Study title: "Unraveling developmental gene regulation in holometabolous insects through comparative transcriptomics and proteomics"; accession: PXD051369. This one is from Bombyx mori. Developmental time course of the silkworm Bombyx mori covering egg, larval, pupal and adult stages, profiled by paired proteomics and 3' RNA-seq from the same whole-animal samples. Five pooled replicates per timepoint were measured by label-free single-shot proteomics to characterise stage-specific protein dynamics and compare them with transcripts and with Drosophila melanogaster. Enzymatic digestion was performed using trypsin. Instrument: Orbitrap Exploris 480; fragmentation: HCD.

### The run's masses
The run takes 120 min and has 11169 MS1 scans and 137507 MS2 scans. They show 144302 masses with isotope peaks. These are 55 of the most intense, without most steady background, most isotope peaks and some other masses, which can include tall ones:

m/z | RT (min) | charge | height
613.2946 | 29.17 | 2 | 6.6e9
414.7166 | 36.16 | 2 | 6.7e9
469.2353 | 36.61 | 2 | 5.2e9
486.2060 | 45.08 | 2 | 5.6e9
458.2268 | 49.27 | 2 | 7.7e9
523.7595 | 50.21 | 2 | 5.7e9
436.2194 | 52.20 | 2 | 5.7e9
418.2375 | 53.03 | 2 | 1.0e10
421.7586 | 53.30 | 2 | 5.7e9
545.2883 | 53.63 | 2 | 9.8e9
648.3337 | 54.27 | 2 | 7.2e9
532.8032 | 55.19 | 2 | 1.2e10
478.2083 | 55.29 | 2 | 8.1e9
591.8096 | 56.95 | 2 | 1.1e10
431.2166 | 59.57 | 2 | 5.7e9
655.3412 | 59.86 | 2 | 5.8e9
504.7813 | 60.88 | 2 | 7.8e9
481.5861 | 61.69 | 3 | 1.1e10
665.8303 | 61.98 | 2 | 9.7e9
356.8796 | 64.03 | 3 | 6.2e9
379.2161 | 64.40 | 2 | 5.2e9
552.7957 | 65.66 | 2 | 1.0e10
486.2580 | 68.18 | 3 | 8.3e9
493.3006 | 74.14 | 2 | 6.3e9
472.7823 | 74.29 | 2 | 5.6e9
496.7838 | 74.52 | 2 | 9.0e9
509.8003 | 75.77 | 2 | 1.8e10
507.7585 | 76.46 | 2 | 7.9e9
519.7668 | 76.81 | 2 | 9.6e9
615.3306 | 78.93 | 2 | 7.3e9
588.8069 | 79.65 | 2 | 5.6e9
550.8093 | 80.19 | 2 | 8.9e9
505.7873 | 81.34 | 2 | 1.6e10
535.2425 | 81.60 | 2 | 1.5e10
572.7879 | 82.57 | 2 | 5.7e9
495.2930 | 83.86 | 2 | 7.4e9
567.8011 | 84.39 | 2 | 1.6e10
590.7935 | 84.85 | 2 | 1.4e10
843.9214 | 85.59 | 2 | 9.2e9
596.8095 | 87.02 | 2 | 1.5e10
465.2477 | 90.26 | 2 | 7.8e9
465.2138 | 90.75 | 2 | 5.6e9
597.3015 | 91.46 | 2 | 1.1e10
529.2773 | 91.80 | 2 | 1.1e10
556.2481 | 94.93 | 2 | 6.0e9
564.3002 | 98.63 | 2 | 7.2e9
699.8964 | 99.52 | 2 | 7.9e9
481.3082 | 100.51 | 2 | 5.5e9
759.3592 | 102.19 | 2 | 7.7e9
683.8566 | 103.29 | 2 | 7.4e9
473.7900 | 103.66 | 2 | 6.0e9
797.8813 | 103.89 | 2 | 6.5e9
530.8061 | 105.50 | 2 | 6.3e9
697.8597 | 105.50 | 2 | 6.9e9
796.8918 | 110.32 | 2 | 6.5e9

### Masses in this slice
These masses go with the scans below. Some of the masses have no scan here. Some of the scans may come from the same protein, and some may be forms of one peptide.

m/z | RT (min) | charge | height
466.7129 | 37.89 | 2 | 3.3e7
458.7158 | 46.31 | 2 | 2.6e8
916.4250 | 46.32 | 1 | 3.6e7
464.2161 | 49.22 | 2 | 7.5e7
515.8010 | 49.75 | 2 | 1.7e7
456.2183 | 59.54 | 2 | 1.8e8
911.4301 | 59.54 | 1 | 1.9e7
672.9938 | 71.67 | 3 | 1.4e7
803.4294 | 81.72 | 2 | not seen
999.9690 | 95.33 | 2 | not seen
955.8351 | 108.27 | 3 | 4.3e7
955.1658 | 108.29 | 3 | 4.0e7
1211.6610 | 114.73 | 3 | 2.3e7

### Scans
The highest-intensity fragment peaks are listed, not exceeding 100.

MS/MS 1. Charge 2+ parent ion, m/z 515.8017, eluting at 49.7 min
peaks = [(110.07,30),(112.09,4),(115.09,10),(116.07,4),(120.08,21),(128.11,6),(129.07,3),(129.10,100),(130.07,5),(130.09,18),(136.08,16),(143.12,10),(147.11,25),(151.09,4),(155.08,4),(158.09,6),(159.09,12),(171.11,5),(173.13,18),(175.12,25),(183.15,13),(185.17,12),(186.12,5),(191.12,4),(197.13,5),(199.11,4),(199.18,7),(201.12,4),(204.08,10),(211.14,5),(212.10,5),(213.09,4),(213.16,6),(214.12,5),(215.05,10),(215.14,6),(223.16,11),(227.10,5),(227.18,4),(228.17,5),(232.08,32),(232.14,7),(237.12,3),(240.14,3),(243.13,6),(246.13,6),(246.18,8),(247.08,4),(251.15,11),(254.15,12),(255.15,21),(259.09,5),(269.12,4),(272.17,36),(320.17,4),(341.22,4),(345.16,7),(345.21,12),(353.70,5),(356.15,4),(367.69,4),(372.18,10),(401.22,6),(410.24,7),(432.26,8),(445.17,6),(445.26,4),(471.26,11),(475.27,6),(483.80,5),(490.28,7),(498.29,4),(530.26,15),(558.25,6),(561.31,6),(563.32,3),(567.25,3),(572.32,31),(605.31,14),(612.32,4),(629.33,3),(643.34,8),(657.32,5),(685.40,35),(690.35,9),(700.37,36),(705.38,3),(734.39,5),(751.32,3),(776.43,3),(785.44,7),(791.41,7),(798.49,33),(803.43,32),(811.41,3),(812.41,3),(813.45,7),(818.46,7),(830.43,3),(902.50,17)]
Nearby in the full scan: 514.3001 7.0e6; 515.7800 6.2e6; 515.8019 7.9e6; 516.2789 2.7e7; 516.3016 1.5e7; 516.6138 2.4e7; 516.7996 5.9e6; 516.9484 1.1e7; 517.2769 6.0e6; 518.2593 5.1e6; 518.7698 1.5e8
Peak assignments: y1 +K = 147.11; y2 +V = 246.18; y3 +W = 432.26; y4 +E = 561.31; y5 +E = 690.35; y6 +I = 803.43; y7 +V = 902.50; b2 +KV = 228.17; y1-18 = 129.10; y1-17 = 130.09; b2-17 = 211.14; immonium W = 159.09
Assignment: KVIEEWVK (highly likely, 90%)
Protein: N-acetylneuraminate lyase (A0A8R2AJ50)
Probably mixed in: HIKPEEIGLEEPR, 3+, precursor 516.28. Ions: y1 = 175.12; b2 = 251.15; y2 = 272.17; y4 = 530.26; y5 = 643.34; y6 = 700.37; b6 = 734.39; y7 = 813.45

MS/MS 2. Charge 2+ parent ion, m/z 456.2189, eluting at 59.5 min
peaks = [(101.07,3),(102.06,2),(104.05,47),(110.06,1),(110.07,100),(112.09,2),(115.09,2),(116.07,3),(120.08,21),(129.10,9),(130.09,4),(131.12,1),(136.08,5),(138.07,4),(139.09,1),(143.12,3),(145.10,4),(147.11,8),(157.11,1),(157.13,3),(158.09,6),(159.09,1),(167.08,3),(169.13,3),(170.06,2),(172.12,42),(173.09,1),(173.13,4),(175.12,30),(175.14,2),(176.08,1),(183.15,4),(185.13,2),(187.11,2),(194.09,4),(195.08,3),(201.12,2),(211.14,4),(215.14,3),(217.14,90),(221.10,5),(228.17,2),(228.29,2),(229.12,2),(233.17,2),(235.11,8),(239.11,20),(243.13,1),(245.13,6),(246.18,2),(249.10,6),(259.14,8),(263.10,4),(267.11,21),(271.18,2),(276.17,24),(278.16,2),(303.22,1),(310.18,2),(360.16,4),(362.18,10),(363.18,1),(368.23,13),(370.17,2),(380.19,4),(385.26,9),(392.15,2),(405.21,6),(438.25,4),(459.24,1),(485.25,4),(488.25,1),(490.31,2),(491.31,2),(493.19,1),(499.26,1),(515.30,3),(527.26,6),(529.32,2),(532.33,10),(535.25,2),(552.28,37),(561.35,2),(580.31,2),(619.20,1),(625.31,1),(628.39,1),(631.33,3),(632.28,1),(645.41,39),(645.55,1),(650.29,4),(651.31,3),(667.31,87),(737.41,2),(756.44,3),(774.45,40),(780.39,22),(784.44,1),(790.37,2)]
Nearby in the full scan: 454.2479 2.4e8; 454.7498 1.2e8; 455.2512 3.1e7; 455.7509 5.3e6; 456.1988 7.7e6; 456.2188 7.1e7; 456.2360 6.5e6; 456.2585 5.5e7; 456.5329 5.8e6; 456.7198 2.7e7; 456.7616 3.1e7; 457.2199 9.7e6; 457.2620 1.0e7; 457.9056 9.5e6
Peak assignments: y1 +R = 175.12; y2 +T = 276.17; y3 +E = 405.21; y4 +F = 552.28; y5 +D = 667.31; y6 +I = 780.39; b2 +MI = 245.13; b3 +D = 360.16; y1-18 = 157.11; y1-17 = 158.09; y2-17 = 259.14; y4-17 = 535.25; a2 = 217.14; int. ID-28 = 201.12; int. ID = 229.12; int. DF-28 = 235.11; int. DF = 263.10; int. DFE = 392.15; int. DFET = 493.19; immonium E = 102.06; immonium M = 104.05; immonium R-17 = 112.09; immonium F = 120.08
Assignment: MIDFETR (almost certain, 99%)
Protein: N-acetylneuraminate lyase (A0A8R2AJ50)

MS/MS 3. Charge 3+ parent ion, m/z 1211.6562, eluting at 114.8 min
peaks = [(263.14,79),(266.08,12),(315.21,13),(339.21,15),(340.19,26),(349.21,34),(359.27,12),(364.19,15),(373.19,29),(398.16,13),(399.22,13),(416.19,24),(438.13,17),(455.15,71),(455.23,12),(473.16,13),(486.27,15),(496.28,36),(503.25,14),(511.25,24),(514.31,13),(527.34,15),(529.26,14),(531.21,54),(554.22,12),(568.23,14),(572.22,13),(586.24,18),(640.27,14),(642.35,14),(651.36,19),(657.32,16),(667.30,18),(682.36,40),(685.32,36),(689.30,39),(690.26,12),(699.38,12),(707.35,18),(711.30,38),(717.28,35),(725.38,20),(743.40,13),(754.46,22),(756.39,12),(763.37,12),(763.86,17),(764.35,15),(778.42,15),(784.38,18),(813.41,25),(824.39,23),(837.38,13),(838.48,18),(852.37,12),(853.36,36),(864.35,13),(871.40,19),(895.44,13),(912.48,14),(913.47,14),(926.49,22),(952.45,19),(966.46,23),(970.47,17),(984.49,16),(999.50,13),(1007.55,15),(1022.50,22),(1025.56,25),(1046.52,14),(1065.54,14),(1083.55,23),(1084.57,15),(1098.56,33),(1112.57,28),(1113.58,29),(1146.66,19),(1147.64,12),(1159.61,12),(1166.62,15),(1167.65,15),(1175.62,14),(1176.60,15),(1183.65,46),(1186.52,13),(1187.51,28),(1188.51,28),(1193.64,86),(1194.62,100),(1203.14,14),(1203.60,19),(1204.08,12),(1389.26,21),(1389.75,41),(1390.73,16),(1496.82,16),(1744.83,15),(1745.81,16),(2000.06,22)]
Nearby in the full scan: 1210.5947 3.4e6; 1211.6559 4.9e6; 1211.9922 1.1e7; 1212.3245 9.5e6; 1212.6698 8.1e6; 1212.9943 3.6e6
Peak assignments: y3 +APK = 315.21; y6 +AGA = 514.31; y12 = 1146.66; y20 = 2000.06; y26(2+) = 1389.26; b5 = 416.19; b6 +I = 529.26; b7 +L = 642.35; b8 +T = 743.40; b22(2+) = 1194.62; b6-18 = 511.25; b8-18 = 725.38; b9-18 = 838.48; b11-17 = 1065.54; b19-17(2+) = 1007.55; y26(2+) iso1 = 1389.75
Assignment: N[Deamidated]GVGSILTLPELYFKPSNVDELVSYVALVAGAAPK (about even, 60%)
Protein: N-acetylneuraminate lyase (A0A8R2AJ50), if the peptide is right

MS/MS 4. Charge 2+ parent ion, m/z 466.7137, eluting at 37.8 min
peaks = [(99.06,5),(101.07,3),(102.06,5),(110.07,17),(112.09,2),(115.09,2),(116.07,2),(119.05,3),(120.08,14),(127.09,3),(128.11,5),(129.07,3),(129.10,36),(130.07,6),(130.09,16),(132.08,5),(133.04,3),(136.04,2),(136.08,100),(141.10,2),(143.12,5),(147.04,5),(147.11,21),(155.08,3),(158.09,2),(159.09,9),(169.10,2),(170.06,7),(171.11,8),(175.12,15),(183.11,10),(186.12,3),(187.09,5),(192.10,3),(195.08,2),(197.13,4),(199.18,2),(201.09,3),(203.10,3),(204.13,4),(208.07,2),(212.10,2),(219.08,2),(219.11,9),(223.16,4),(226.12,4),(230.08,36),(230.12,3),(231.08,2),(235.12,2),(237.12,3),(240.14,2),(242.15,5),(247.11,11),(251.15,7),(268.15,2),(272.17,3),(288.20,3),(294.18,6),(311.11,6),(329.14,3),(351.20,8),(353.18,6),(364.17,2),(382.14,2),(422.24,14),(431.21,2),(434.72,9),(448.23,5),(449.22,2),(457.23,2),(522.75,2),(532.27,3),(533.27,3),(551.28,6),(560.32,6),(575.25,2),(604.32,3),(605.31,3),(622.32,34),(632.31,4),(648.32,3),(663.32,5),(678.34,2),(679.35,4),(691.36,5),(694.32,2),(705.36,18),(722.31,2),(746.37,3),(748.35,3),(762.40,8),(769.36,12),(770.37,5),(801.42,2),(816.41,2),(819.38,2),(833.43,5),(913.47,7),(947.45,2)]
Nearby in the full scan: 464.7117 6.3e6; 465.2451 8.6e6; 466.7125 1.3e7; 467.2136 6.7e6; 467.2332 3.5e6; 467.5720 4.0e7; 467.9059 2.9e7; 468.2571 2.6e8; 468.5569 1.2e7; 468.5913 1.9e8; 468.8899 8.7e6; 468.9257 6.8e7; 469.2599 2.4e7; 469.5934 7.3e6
Peak assignments: y1 +K = 147.11; y2 +F = 294.18; y3 +G = 351.20; y4 +A = 422.24; y5 +E = 551.28; y6 +A = 622.32; y7 +M[Oxidation] = 769.36; b2 +YM[Oxidation] = 311.11; b3 +A = 382.14; y1-18 = 129.10; y1-17 = 130.09; y5-18 = 533.27; y6-18 = 604.32; y7-64 = 705.36; b2-64 = 247.11; b6-64 = 575.25; b7-64 = 722.31; precursor-64(2+) = 434.72; int. AEAG = 329.14; immonium E = 102.06; immonium F = 120.08; immonium Y = 136.08
Assignment: YM[Oxidation]AEAGFK (almost certain, 99%)
Protein: N-acetylneuraminate lyase (A0A8R2AJ50)

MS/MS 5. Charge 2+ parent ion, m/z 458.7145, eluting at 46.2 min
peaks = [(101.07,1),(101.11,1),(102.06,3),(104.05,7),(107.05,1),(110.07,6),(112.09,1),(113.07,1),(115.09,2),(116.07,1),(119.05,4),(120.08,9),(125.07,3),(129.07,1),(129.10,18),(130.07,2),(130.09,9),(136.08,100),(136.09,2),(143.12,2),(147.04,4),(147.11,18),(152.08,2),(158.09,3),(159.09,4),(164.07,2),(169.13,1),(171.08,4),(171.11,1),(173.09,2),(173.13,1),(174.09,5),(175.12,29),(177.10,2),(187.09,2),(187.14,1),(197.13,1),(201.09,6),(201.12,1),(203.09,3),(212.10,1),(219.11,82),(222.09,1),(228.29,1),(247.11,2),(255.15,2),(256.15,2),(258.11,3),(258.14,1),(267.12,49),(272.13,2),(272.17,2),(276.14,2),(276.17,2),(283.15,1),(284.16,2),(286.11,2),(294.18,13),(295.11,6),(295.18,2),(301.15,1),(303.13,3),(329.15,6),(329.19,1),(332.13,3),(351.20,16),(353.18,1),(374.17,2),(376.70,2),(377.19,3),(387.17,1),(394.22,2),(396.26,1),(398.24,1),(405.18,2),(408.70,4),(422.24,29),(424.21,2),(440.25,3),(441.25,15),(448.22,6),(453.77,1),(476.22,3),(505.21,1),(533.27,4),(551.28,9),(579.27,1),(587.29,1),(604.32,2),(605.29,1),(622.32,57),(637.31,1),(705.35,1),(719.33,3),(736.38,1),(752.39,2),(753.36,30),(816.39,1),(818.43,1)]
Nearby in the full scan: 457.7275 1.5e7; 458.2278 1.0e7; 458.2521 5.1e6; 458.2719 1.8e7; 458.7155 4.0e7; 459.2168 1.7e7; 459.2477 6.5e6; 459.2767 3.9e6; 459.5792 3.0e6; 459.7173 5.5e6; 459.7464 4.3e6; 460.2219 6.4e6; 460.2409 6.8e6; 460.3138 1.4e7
Against scan 4, this peptide measures about 16.00 Da lighter. Recurring here: that scan's y1, y2, y3, y4, y5 and y6. Shifted by that mass: that scan's b2 to 295.11, y7 to 753.36.
Peak assignments: y1 +K = 147.11; y2 +F = 294.18; y3 +G = 351.20; y4 +A = 422.24; y5 +E = 551.28; y6 +A = 622.32; y7 +M = 753.36; y7(2+) = 377.19; b2 +YM = 295.11; y1-18 = 129.10; y1-17 = 130.09; y2-18 = 276.17; y5-18 = 533.27; a2 = 267.12; int. AG-28 = 101.07; int. AG = 129.07; int. AE-28 = 173.09; int. AE = 201.09; int. MA = 203.09; int. EAG = 258.11; int. AEA = 272.13; int. AGF = 276.14; int. AEAG = 329.15; int. MAE = 332.13; int. EAGF = 405.18; immonium K = 101.11; immonium E = 102.06; immonium M = 104.05; immonium F = 120.08; immonium Y = 136.08
Assignment: YMAEAGFK (almost certain, 99%)
Protein: N-acetylneuraminate lyase (A0A8R2AJ50)

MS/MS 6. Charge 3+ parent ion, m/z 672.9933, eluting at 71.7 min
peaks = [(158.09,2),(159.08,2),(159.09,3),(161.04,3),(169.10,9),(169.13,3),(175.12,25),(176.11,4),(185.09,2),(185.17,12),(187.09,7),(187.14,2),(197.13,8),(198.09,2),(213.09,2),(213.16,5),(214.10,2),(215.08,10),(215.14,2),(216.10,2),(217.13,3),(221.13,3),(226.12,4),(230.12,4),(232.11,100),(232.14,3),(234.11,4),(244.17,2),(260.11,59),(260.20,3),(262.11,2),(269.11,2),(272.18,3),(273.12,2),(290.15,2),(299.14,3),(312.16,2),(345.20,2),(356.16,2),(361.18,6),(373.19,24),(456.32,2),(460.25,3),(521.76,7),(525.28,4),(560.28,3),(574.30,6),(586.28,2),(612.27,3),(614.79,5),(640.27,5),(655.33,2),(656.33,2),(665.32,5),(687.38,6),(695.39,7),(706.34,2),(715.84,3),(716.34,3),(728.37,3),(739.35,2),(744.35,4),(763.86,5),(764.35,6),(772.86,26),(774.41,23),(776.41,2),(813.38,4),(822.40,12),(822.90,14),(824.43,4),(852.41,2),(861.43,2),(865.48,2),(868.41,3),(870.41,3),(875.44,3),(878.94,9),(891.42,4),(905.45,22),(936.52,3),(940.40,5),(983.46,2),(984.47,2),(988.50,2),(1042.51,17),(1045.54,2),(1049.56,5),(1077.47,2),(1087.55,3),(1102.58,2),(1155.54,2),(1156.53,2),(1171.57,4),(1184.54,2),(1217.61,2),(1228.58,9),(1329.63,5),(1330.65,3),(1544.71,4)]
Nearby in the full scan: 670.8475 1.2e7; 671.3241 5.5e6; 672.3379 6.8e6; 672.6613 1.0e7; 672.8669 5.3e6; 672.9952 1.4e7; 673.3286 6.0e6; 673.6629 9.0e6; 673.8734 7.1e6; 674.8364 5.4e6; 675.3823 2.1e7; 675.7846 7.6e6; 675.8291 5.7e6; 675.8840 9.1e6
Peak assignments: y1 +R = 175.12; y2 +D = 290.15; y3 +A = 361.18; y4 +V = 460.25; y5 +N = 574.30; y6 +L = 687.38; y7 +S = 774.41; y8 +M = 905.45; y9 +H = 1042.51; y9(2+) = 521.76; y10 +E = 1171.57; y10(2+) = 586.28; y11 +G = 1228.58; y11(2+) = 614.79; y12 +T = 1329.63; y12(2+) = 665.32; y13(2+) +T = 715.84; y14(2+) +G = 744.35; y15 +G = 1544.71; y15(2+) = 772.86; y16(2+) +V = 822.40; y17(2+) +L = 878.94; b2 +C[Carbamidomethyl]V = 260.11; b3 +L = 373.19; y1-17 = 158.09; y2-17 = 273.12; y15-18(2+) = 763.86; y15-17(2+) = 764.35; y16-18(2+) = 813.38; a2 = 232.11; a3 = 345.20; int. GT = 159.08; int. VL-28 = 185.17; int. GGT-18 = 198.09; int. VL = 213.16; int. GGT = 216.10; int. HM = 269.11; y13(2+) iso1 = 716.34; y16(2+) iso1 = 822.90
Assignment: C[Carbamidomethyl]VLVGGTTGEHMSLNVADR as its M+1 isotope (almost certain, 99%)
Protein: N-acetylneuraminate lyase (A0A8R2AJ50)

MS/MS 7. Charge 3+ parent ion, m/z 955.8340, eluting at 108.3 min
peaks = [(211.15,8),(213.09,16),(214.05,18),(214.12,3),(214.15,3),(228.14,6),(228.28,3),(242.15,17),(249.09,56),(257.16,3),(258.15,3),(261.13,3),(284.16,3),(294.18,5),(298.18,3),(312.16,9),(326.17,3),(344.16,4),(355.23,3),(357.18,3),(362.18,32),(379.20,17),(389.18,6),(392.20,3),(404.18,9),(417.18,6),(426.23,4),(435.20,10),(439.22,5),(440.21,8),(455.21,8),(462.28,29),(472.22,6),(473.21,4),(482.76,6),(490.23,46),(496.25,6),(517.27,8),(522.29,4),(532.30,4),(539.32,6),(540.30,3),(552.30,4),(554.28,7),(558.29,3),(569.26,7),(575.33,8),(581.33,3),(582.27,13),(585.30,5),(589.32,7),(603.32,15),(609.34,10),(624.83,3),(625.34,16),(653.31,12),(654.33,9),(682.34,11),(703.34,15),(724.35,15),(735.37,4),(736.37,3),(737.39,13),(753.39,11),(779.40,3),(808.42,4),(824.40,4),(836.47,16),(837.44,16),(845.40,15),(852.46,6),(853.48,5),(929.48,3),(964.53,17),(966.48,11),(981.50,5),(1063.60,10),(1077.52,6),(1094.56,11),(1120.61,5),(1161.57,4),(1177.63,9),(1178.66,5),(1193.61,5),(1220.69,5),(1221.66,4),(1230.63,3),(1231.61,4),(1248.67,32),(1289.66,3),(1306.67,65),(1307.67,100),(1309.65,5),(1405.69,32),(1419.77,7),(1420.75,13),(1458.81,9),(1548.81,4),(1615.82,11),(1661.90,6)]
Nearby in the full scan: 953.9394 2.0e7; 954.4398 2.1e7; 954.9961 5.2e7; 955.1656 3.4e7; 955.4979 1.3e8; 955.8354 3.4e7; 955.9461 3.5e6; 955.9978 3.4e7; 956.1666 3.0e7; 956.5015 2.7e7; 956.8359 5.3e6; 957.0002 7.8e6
Peak assignments: y3 +C[Carbamidomethyl]QK = 435.20; y4 +F = 582.27; y5 +A = 653.31; y6 +A = 724.35; y7 +L = 837.44; y8 +E = 966.48; y10 +VQ = 1193.61; y12 +PD = 1405.69; y12(2+) = 703.34; y14 +PL = 1615.82; y14(2+) = 808.42; b5 = 496.25; b6 +I = 609.34; b7 +Q = 737.39; b8 +V = 836.47; b9 +Q = 964.53; b9(2+) = 482.76; b10 +V = 1063.60; b10(2+) = 532.30; b11 +G = 1120.61; b12 +G = 1177.63; b12(2+) = 589.32; b13 +A = 1248.67; b15 +PL = 1458.81; y2-18 = 257.16; y2-17 = 258.15; y9-17 = 1077.52; b11-17(2+) = 552.30; int. VGG = 214.12; int. PDV = 312.16; int. LPD = 326.17; int. VQE = 357.18; int. PDVQ = 440.21; int. PLPDV = 522.29; int. PDVQE = 569.26; int. PDVQEL = 682.34
Assignment: STGLHIQVQVGGAPLPDVQELAAFC[Carbamidomethyl]QK as its M+2 isotope (almost certain, 99%)
Protein: N-acetylneuraminate lyase (A0A8R2AJ50)

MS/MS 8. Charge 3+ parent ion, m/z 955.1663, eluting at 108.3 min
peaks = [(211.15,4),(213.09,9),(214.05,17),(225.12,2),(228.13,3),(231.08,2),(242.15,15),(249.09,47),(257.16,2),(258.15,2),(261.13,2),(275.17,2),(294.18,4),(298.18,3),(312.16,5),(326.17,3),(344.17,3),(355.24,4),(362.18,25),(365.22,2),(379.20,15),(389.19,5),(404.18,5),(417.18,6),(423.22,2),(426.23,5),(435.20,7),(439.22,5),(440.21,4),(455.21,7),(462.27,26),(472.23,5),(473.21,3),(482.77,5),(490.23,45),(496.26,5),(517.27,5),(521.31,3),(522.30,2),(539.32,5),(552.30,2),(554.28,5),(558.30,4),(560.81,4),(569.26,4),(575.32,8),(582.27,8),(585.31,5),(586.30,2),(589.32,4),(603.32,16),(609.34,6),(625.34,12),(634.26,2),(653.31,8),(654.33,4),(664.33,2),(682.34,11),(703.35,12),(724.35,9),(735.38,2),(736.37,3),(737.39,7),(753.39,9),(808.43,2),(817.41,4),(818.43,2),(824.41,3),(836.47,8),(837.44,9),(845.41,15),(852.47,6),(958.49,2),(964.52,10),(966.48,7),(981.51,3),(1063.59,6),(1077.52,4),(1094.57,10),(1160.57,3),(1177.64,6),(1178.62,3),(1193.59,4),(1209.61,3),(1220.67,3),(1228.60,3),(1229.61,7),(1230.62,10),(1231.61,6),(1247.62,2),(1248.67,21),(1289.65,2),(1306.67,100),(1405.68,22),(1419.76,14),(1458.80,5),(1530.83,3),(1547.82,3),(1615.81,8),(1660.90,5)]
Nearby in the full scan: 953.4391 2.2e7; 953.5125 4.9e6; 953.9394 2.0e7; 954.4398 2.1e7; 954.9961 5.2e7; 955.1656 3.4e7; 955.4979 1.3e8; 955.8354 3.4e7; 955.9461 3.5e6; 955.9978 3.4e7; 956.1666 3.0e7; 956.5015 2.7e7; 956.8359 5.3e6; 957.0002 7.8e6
Peak assignments: y2 +QK = 275.17; y3 +C[Carbamidomethyl] = 435.20; y4 +F = 582.27; y5 +A = 653.31; y6 +A = 724.35; y7 +L = 837.44; y8 +E = 966.48; y10 +VQ = 1193.59; y12 +PD = 1405.68; y12(2+) = 703.35; y14 +PL = 1615.81; y14(2+) = 808.43; b5 = 496.26; b6 +I = 609.34; b7 +Q = 737.39; b8 +V = 836.47; b9 +Q = 964.52; b9(2+) = 482.77; b10 +V = 1063.59; b11(2+) +G = 560.81; b12 +G = 1177.64; b12(2+) = 589.32; b13 +A = 1248.67; b15 +PL = 1458.80; y2-18 = 257.16; y2-17 = 258.15; y9-17 = 1077.52; b11-17(2+) = 552.30; a13 = 1220.67; int. PDV = 312.16; int. LPD = 326.17; int. PLPD = 423.22; int. PDVQE = 569.26; int. PDVQEL = 682.34
Assignment: STGLHIQVQVGGAPLPDVQELAAFC[Carbamidomethyl]QK (almost certain, 99%)
Protein: N-acetylneuraminate lyase (A0A8R2AJ50)

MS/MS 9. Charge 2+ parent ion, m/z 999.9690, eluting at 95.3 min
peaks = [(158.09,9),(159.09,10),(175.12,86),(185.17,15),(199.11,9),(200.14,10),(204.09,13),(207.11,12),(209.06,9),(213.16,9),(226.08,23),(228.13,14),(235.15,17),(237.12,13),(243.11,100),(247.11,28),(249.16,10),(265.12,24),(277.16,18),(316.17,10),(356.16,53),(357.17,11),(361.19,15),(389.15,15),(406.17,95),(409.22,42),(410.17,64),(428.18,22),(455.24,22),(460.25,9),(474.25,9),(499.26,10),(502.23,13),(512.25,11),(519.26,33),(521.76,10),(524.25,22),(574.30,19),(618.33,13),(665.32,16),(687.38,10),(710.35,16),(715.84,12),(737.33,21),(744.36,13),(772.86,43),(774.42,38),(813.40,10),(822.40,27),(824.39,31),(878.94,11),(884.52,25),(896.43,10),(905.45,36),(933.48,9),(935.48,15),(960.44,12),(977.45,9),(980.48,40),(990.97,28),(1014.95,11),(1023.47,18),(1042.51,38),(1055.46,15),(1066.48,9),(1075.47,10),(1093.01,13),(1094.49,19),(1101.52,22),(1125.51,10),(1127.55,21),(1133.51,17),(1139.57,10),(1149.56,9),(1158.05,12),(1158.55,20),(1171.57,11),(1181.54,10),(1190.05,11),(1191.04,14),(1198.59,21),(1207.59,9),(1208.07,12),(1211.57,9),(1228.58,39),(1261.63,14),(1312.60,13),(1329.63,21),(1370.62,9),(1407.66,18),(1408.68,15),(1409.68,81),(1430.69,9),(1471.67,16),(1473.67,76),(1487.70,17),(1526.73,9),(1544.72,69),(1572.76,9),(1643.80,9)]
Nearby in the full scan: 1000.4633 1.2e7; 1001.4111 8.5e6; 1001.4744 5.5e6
Peak assignments: y1 +R = 175.12; y3 +AD = 361.19; y4 +V = 460.25; y5 +N = 574.30; y6 +L = 687.38; y7 +S = 774.42; y8 +M = 905.45; y9 +H = 1042.51; y9(2+) = 521.76; y10 +E = 1171.57; y11 +G = 1228.58; y12 +T = 1329.63; y12(2+) = 665.32; y13 +T = 1430.69; y13(2+) = 715.84; y14 +G = 1487.70; y14(2+) = 744.36; y15 +G = 1544.72; y15(2+) = 772.86; y16 +V = 1643.80; y16(2+) = 822.40; y17(2+) +L = 878.94; b3 +C[Pyro-carbamidomethyl]VL = 356.16; b4 +V = 455.24; b5 +G = 512.25; b11 = 1094.49; y1-17 = 158.09; y11-17 = 1211.57; y12-17 = 1312.60; y16-18(2+) = 813.40; b14-18 = 1407.66; precursor-18(2+) = 990.97
Assignment: C[Pyro-carbamidomethyl]VLVGGTTGEHMSLNVADR (more likely than not, 75%)
Protein: N-acetylneuraminate lyase (A0A8R2AJ50), if the peptide is right

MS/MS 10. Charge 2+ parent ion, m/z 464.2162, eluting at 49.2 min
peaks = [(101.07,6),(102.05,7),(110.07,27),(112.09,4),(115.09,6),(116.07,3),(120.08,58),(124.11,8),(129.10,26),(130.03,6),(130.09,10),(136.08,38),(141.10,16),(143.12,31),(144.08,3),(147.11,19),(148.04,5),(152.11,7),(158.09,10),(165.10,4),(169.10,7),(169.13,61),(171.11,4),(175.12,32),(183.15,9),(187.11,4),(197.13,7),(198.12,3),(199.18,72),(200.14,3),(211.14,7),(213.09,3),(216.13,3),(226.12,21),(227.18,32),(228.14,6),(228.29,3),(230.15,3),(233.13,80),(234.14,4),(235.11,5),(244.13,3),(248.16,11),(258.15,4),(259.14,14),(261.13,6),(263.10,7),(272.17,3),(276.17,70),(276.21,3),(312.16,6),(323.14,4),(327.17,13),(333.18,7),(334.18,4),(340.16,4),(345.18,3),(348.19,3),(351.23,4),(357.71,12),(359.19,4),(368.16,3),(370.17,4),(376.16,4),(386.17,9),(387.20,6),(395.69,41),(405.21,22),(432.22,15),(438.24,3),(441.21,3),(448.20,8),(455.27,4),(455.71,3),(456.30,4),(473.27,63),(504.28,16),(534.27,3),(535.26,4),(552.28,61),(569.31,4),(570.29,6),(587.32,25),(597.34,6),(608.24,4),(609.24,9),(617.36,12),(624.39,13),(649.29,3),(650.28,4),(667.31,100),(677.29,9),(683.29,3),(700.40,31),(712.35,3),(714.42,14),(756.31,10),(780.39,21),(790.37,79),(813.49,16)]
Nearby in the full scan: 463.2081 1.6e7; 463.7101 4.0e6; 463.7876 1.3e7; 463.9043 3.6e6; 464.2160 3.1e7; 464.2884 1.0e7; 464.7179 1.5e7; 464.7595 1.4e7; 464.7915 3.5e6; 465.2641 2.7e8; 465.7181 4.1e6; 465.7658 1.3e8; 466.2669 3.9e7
Against scan 2, this peptide measures about 15.99 Da heavier. The peaks in common include that scan's y1, y2, y3, y4, y5 and y6. Moved by the same mass: scan 2's b2 to 261.13, b3 to 376.16.
Peak assignments: y1 +R = 175.12; y2 +T = 276.17; y3 +E = 405.21; y4 +F = 552.28; y5 +D = 667.31; y6 +I = 780.39; b2 +M[Oxidation]I = 261.13; b3 +D = 376.16; y1-17 = 158.09; y2-17 = 259.14; y3-18 = 387.20; y4-18 = 534.27; y4-17 = 535.26; y5-18 = 649.29; y5-17 = 650.28; b2-64 = 197.13; b3-64 = 312.16; a2 = 233.13; precursor-64(2+) = 432.22; precursor-17(2+) = 455.71; immonium E = 102.05; immonium R-17 = 112.09; immonium F = 120.08
Assignment: M[Oxidation]IDFETR (almost certain, 99%)
Protein: N-acetylneuraminate lyase (A0A8R2AJ50)
Probably mixed in: ILINPQTK, 2+, precursor 463.79. Ions: y1 = 147.11; b2 = 227.18; y2 = 248.16; y4 = 473.27; y5 = 587.32; y6 = 700.40; y7 = 813.49

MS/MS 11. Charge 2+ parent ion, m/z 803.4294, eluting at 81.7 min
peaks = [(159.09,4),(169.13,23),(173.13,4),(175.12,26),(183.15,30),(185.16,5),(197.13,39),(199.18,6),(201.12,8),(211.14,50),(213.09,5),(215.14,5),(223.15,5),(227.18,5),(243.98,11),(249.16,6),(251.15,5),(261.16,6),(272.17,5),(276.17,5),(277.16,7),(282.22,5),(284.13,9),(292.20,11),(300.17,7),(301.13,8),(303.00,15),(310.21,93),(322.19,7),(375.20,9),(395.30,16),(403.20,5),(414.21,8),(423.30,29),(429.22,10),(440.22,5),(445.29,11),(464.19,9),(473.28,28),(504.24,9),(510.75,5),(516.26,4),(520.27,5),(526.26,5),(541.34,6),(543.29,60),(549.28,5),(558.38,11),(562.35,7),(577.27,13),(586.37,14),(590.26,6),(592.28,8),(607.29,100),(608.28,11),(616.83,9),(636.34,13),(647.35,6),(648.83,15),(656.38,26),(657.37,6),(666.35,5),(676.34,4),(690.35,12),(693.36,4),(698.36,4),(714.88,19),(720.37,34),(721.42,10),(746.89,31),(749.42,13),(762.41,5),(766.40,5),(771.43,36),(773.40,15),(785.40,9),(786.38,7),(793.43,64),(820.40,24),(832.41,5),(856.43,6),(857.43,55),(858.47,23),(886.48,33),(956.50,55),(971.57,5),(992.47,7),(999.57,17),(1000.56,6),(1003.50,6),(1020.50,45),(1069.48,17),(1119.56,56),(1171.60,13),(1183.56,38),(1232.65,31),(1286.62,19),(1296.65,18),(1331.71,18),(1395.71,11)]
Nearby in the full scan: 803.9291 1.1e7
Peak assignments: y1 +R = 175.12; y2 +T = 276.17; y5 +PSM[Oxidation] = 607.29; y6 +I = 720.37; y7 +H = 857.43; y7(2+) = 429.22; y8 +Y = 1020.50; y8(2+) = 510.75; y9 +Y = 1183.56; y9(2+) = 592.28; y10 +L = 1296.65; y10(2+) = 648.83; y11 +V = 1395.71; y11(2+) = 698.36; y12(2+) +P = 746.89; b2 +LP = 211.14; b3 +V = 310.21; b4 +L = 423.30; b5 +Y = 586.37; b6 +Y = 749.42; b7 +H = 886.48; b8 +I = 999.57; y5-64 = 543.29; y5-17 = 590.26; y6-64 = 656.38; y7-64 = 793.43; y8-64 = 956.50; y9-64 = 1119.56; y10-64 = 1232.65; y10-64(2+) = 616.83; y11-64 = 1331.71; y12-64(2+) = 714.88; b3-18 = 292.20; a2 = 183.15; a3 = 282.22; a4 = 395.30; a8 = 971.57; precursor-64(2+) = 771.43; int. PV-28 = 169.13; int. PV = 197.13; int. HI-28 = 223.15; int. LY-28 = 249.16; int. HI = 251.15; int. LY = 277.16; int. YH = 301.13; int. YHI = 414.21; int. LYY = 440.22; int. YYH = 464.19; int. PVLY = 473.28; int. LYYH = 577.27; int. PVLYY = 636.34; int. PVLYYH = 773.40
Assignment: LPVLYYHIPSM[Oxidation]TR (almost certain, 99%)
Protein: N-acetylneuraminate lyase (A0A8R2AJ50)

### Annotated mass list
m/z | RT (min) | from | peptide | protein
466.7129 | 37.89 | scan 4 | YM[Oxidation]AEAGFK | N-acetylneuraminate lyase (A0A8R2AJ50)
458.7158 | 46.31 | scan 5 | YMAEAGFK | N-acetylneuraminate lyase (A0A8R2AJ50)
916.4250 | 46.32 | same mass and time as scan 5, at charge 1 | YMAEAGFK | N-acetylneuraminate lyase (A0A8R2AJ50)
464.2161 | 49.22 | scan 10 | M[Oxidation]IDFETR | N-acetylneuraminate lyase (A0A8R2AJ50)
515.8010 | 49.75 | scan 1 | KVIEEWVK | N-acetylneuraminate lyase (A0A8R2AJ50)
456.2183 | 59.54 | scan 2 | MIDFETR | N-acetylneuraminate lyase (A0A8R2AJ50)
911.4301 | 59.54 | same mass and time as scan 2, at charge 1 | MIDFETR | N-acetylneuraminate lyase (A0A8R2AJ50)
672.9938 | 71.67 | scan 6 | C[Carbamidomethyl]VLVGGTTGEHMSLNVADR as its M+1 isotope | N-acetylneuraminate lyase (A0A8R2AJ50)
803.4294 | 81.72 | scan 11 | LPVLYYHIPSM[Oxidation]TR | N-acetylneuraminate lyase (A0A8R2AJ50)
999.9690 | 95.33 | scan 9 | C[Pyro-carbamidomethyl]VLVGGTTGEHMSLNVADR (uncertain) | N-acetylneuraminate lyase (A0A8R2AJ50), if the peptide is right
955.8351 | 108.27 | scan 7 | STGLHIQVQVGGAPLPDVQELAAFC[Carbamidomethyl]QK as its M+2 isotope | N-acetylneuraminate lyase (A0A8R2AJ50)
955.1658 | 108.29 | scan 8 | STGLHIQVQVGGAPLPDVQELAAFC[Carbamidomethyl]QK | N-acetylneuraminate lyase (A0A8R2AJ50)
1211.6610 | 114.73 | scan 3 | N[Deamidated]GVGSILTLPELYFKPSNVDELVSYVALVAGAAPK (uncertain) | N-acetylneuraminate lyase (A0A8R2AJ50), if the peptide is right

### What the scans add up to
- Scans 1, 2, 4, 5, 6, 7, 8, 10 and 11: 6 peptides of N-acetylneuraminate lyase (A0A8R2AJ50). These scans cover residues 1-7, 34-60, 62-69, 73-99 and 135-147 of its 302 residues. Scans 3 and 9 may belong here too.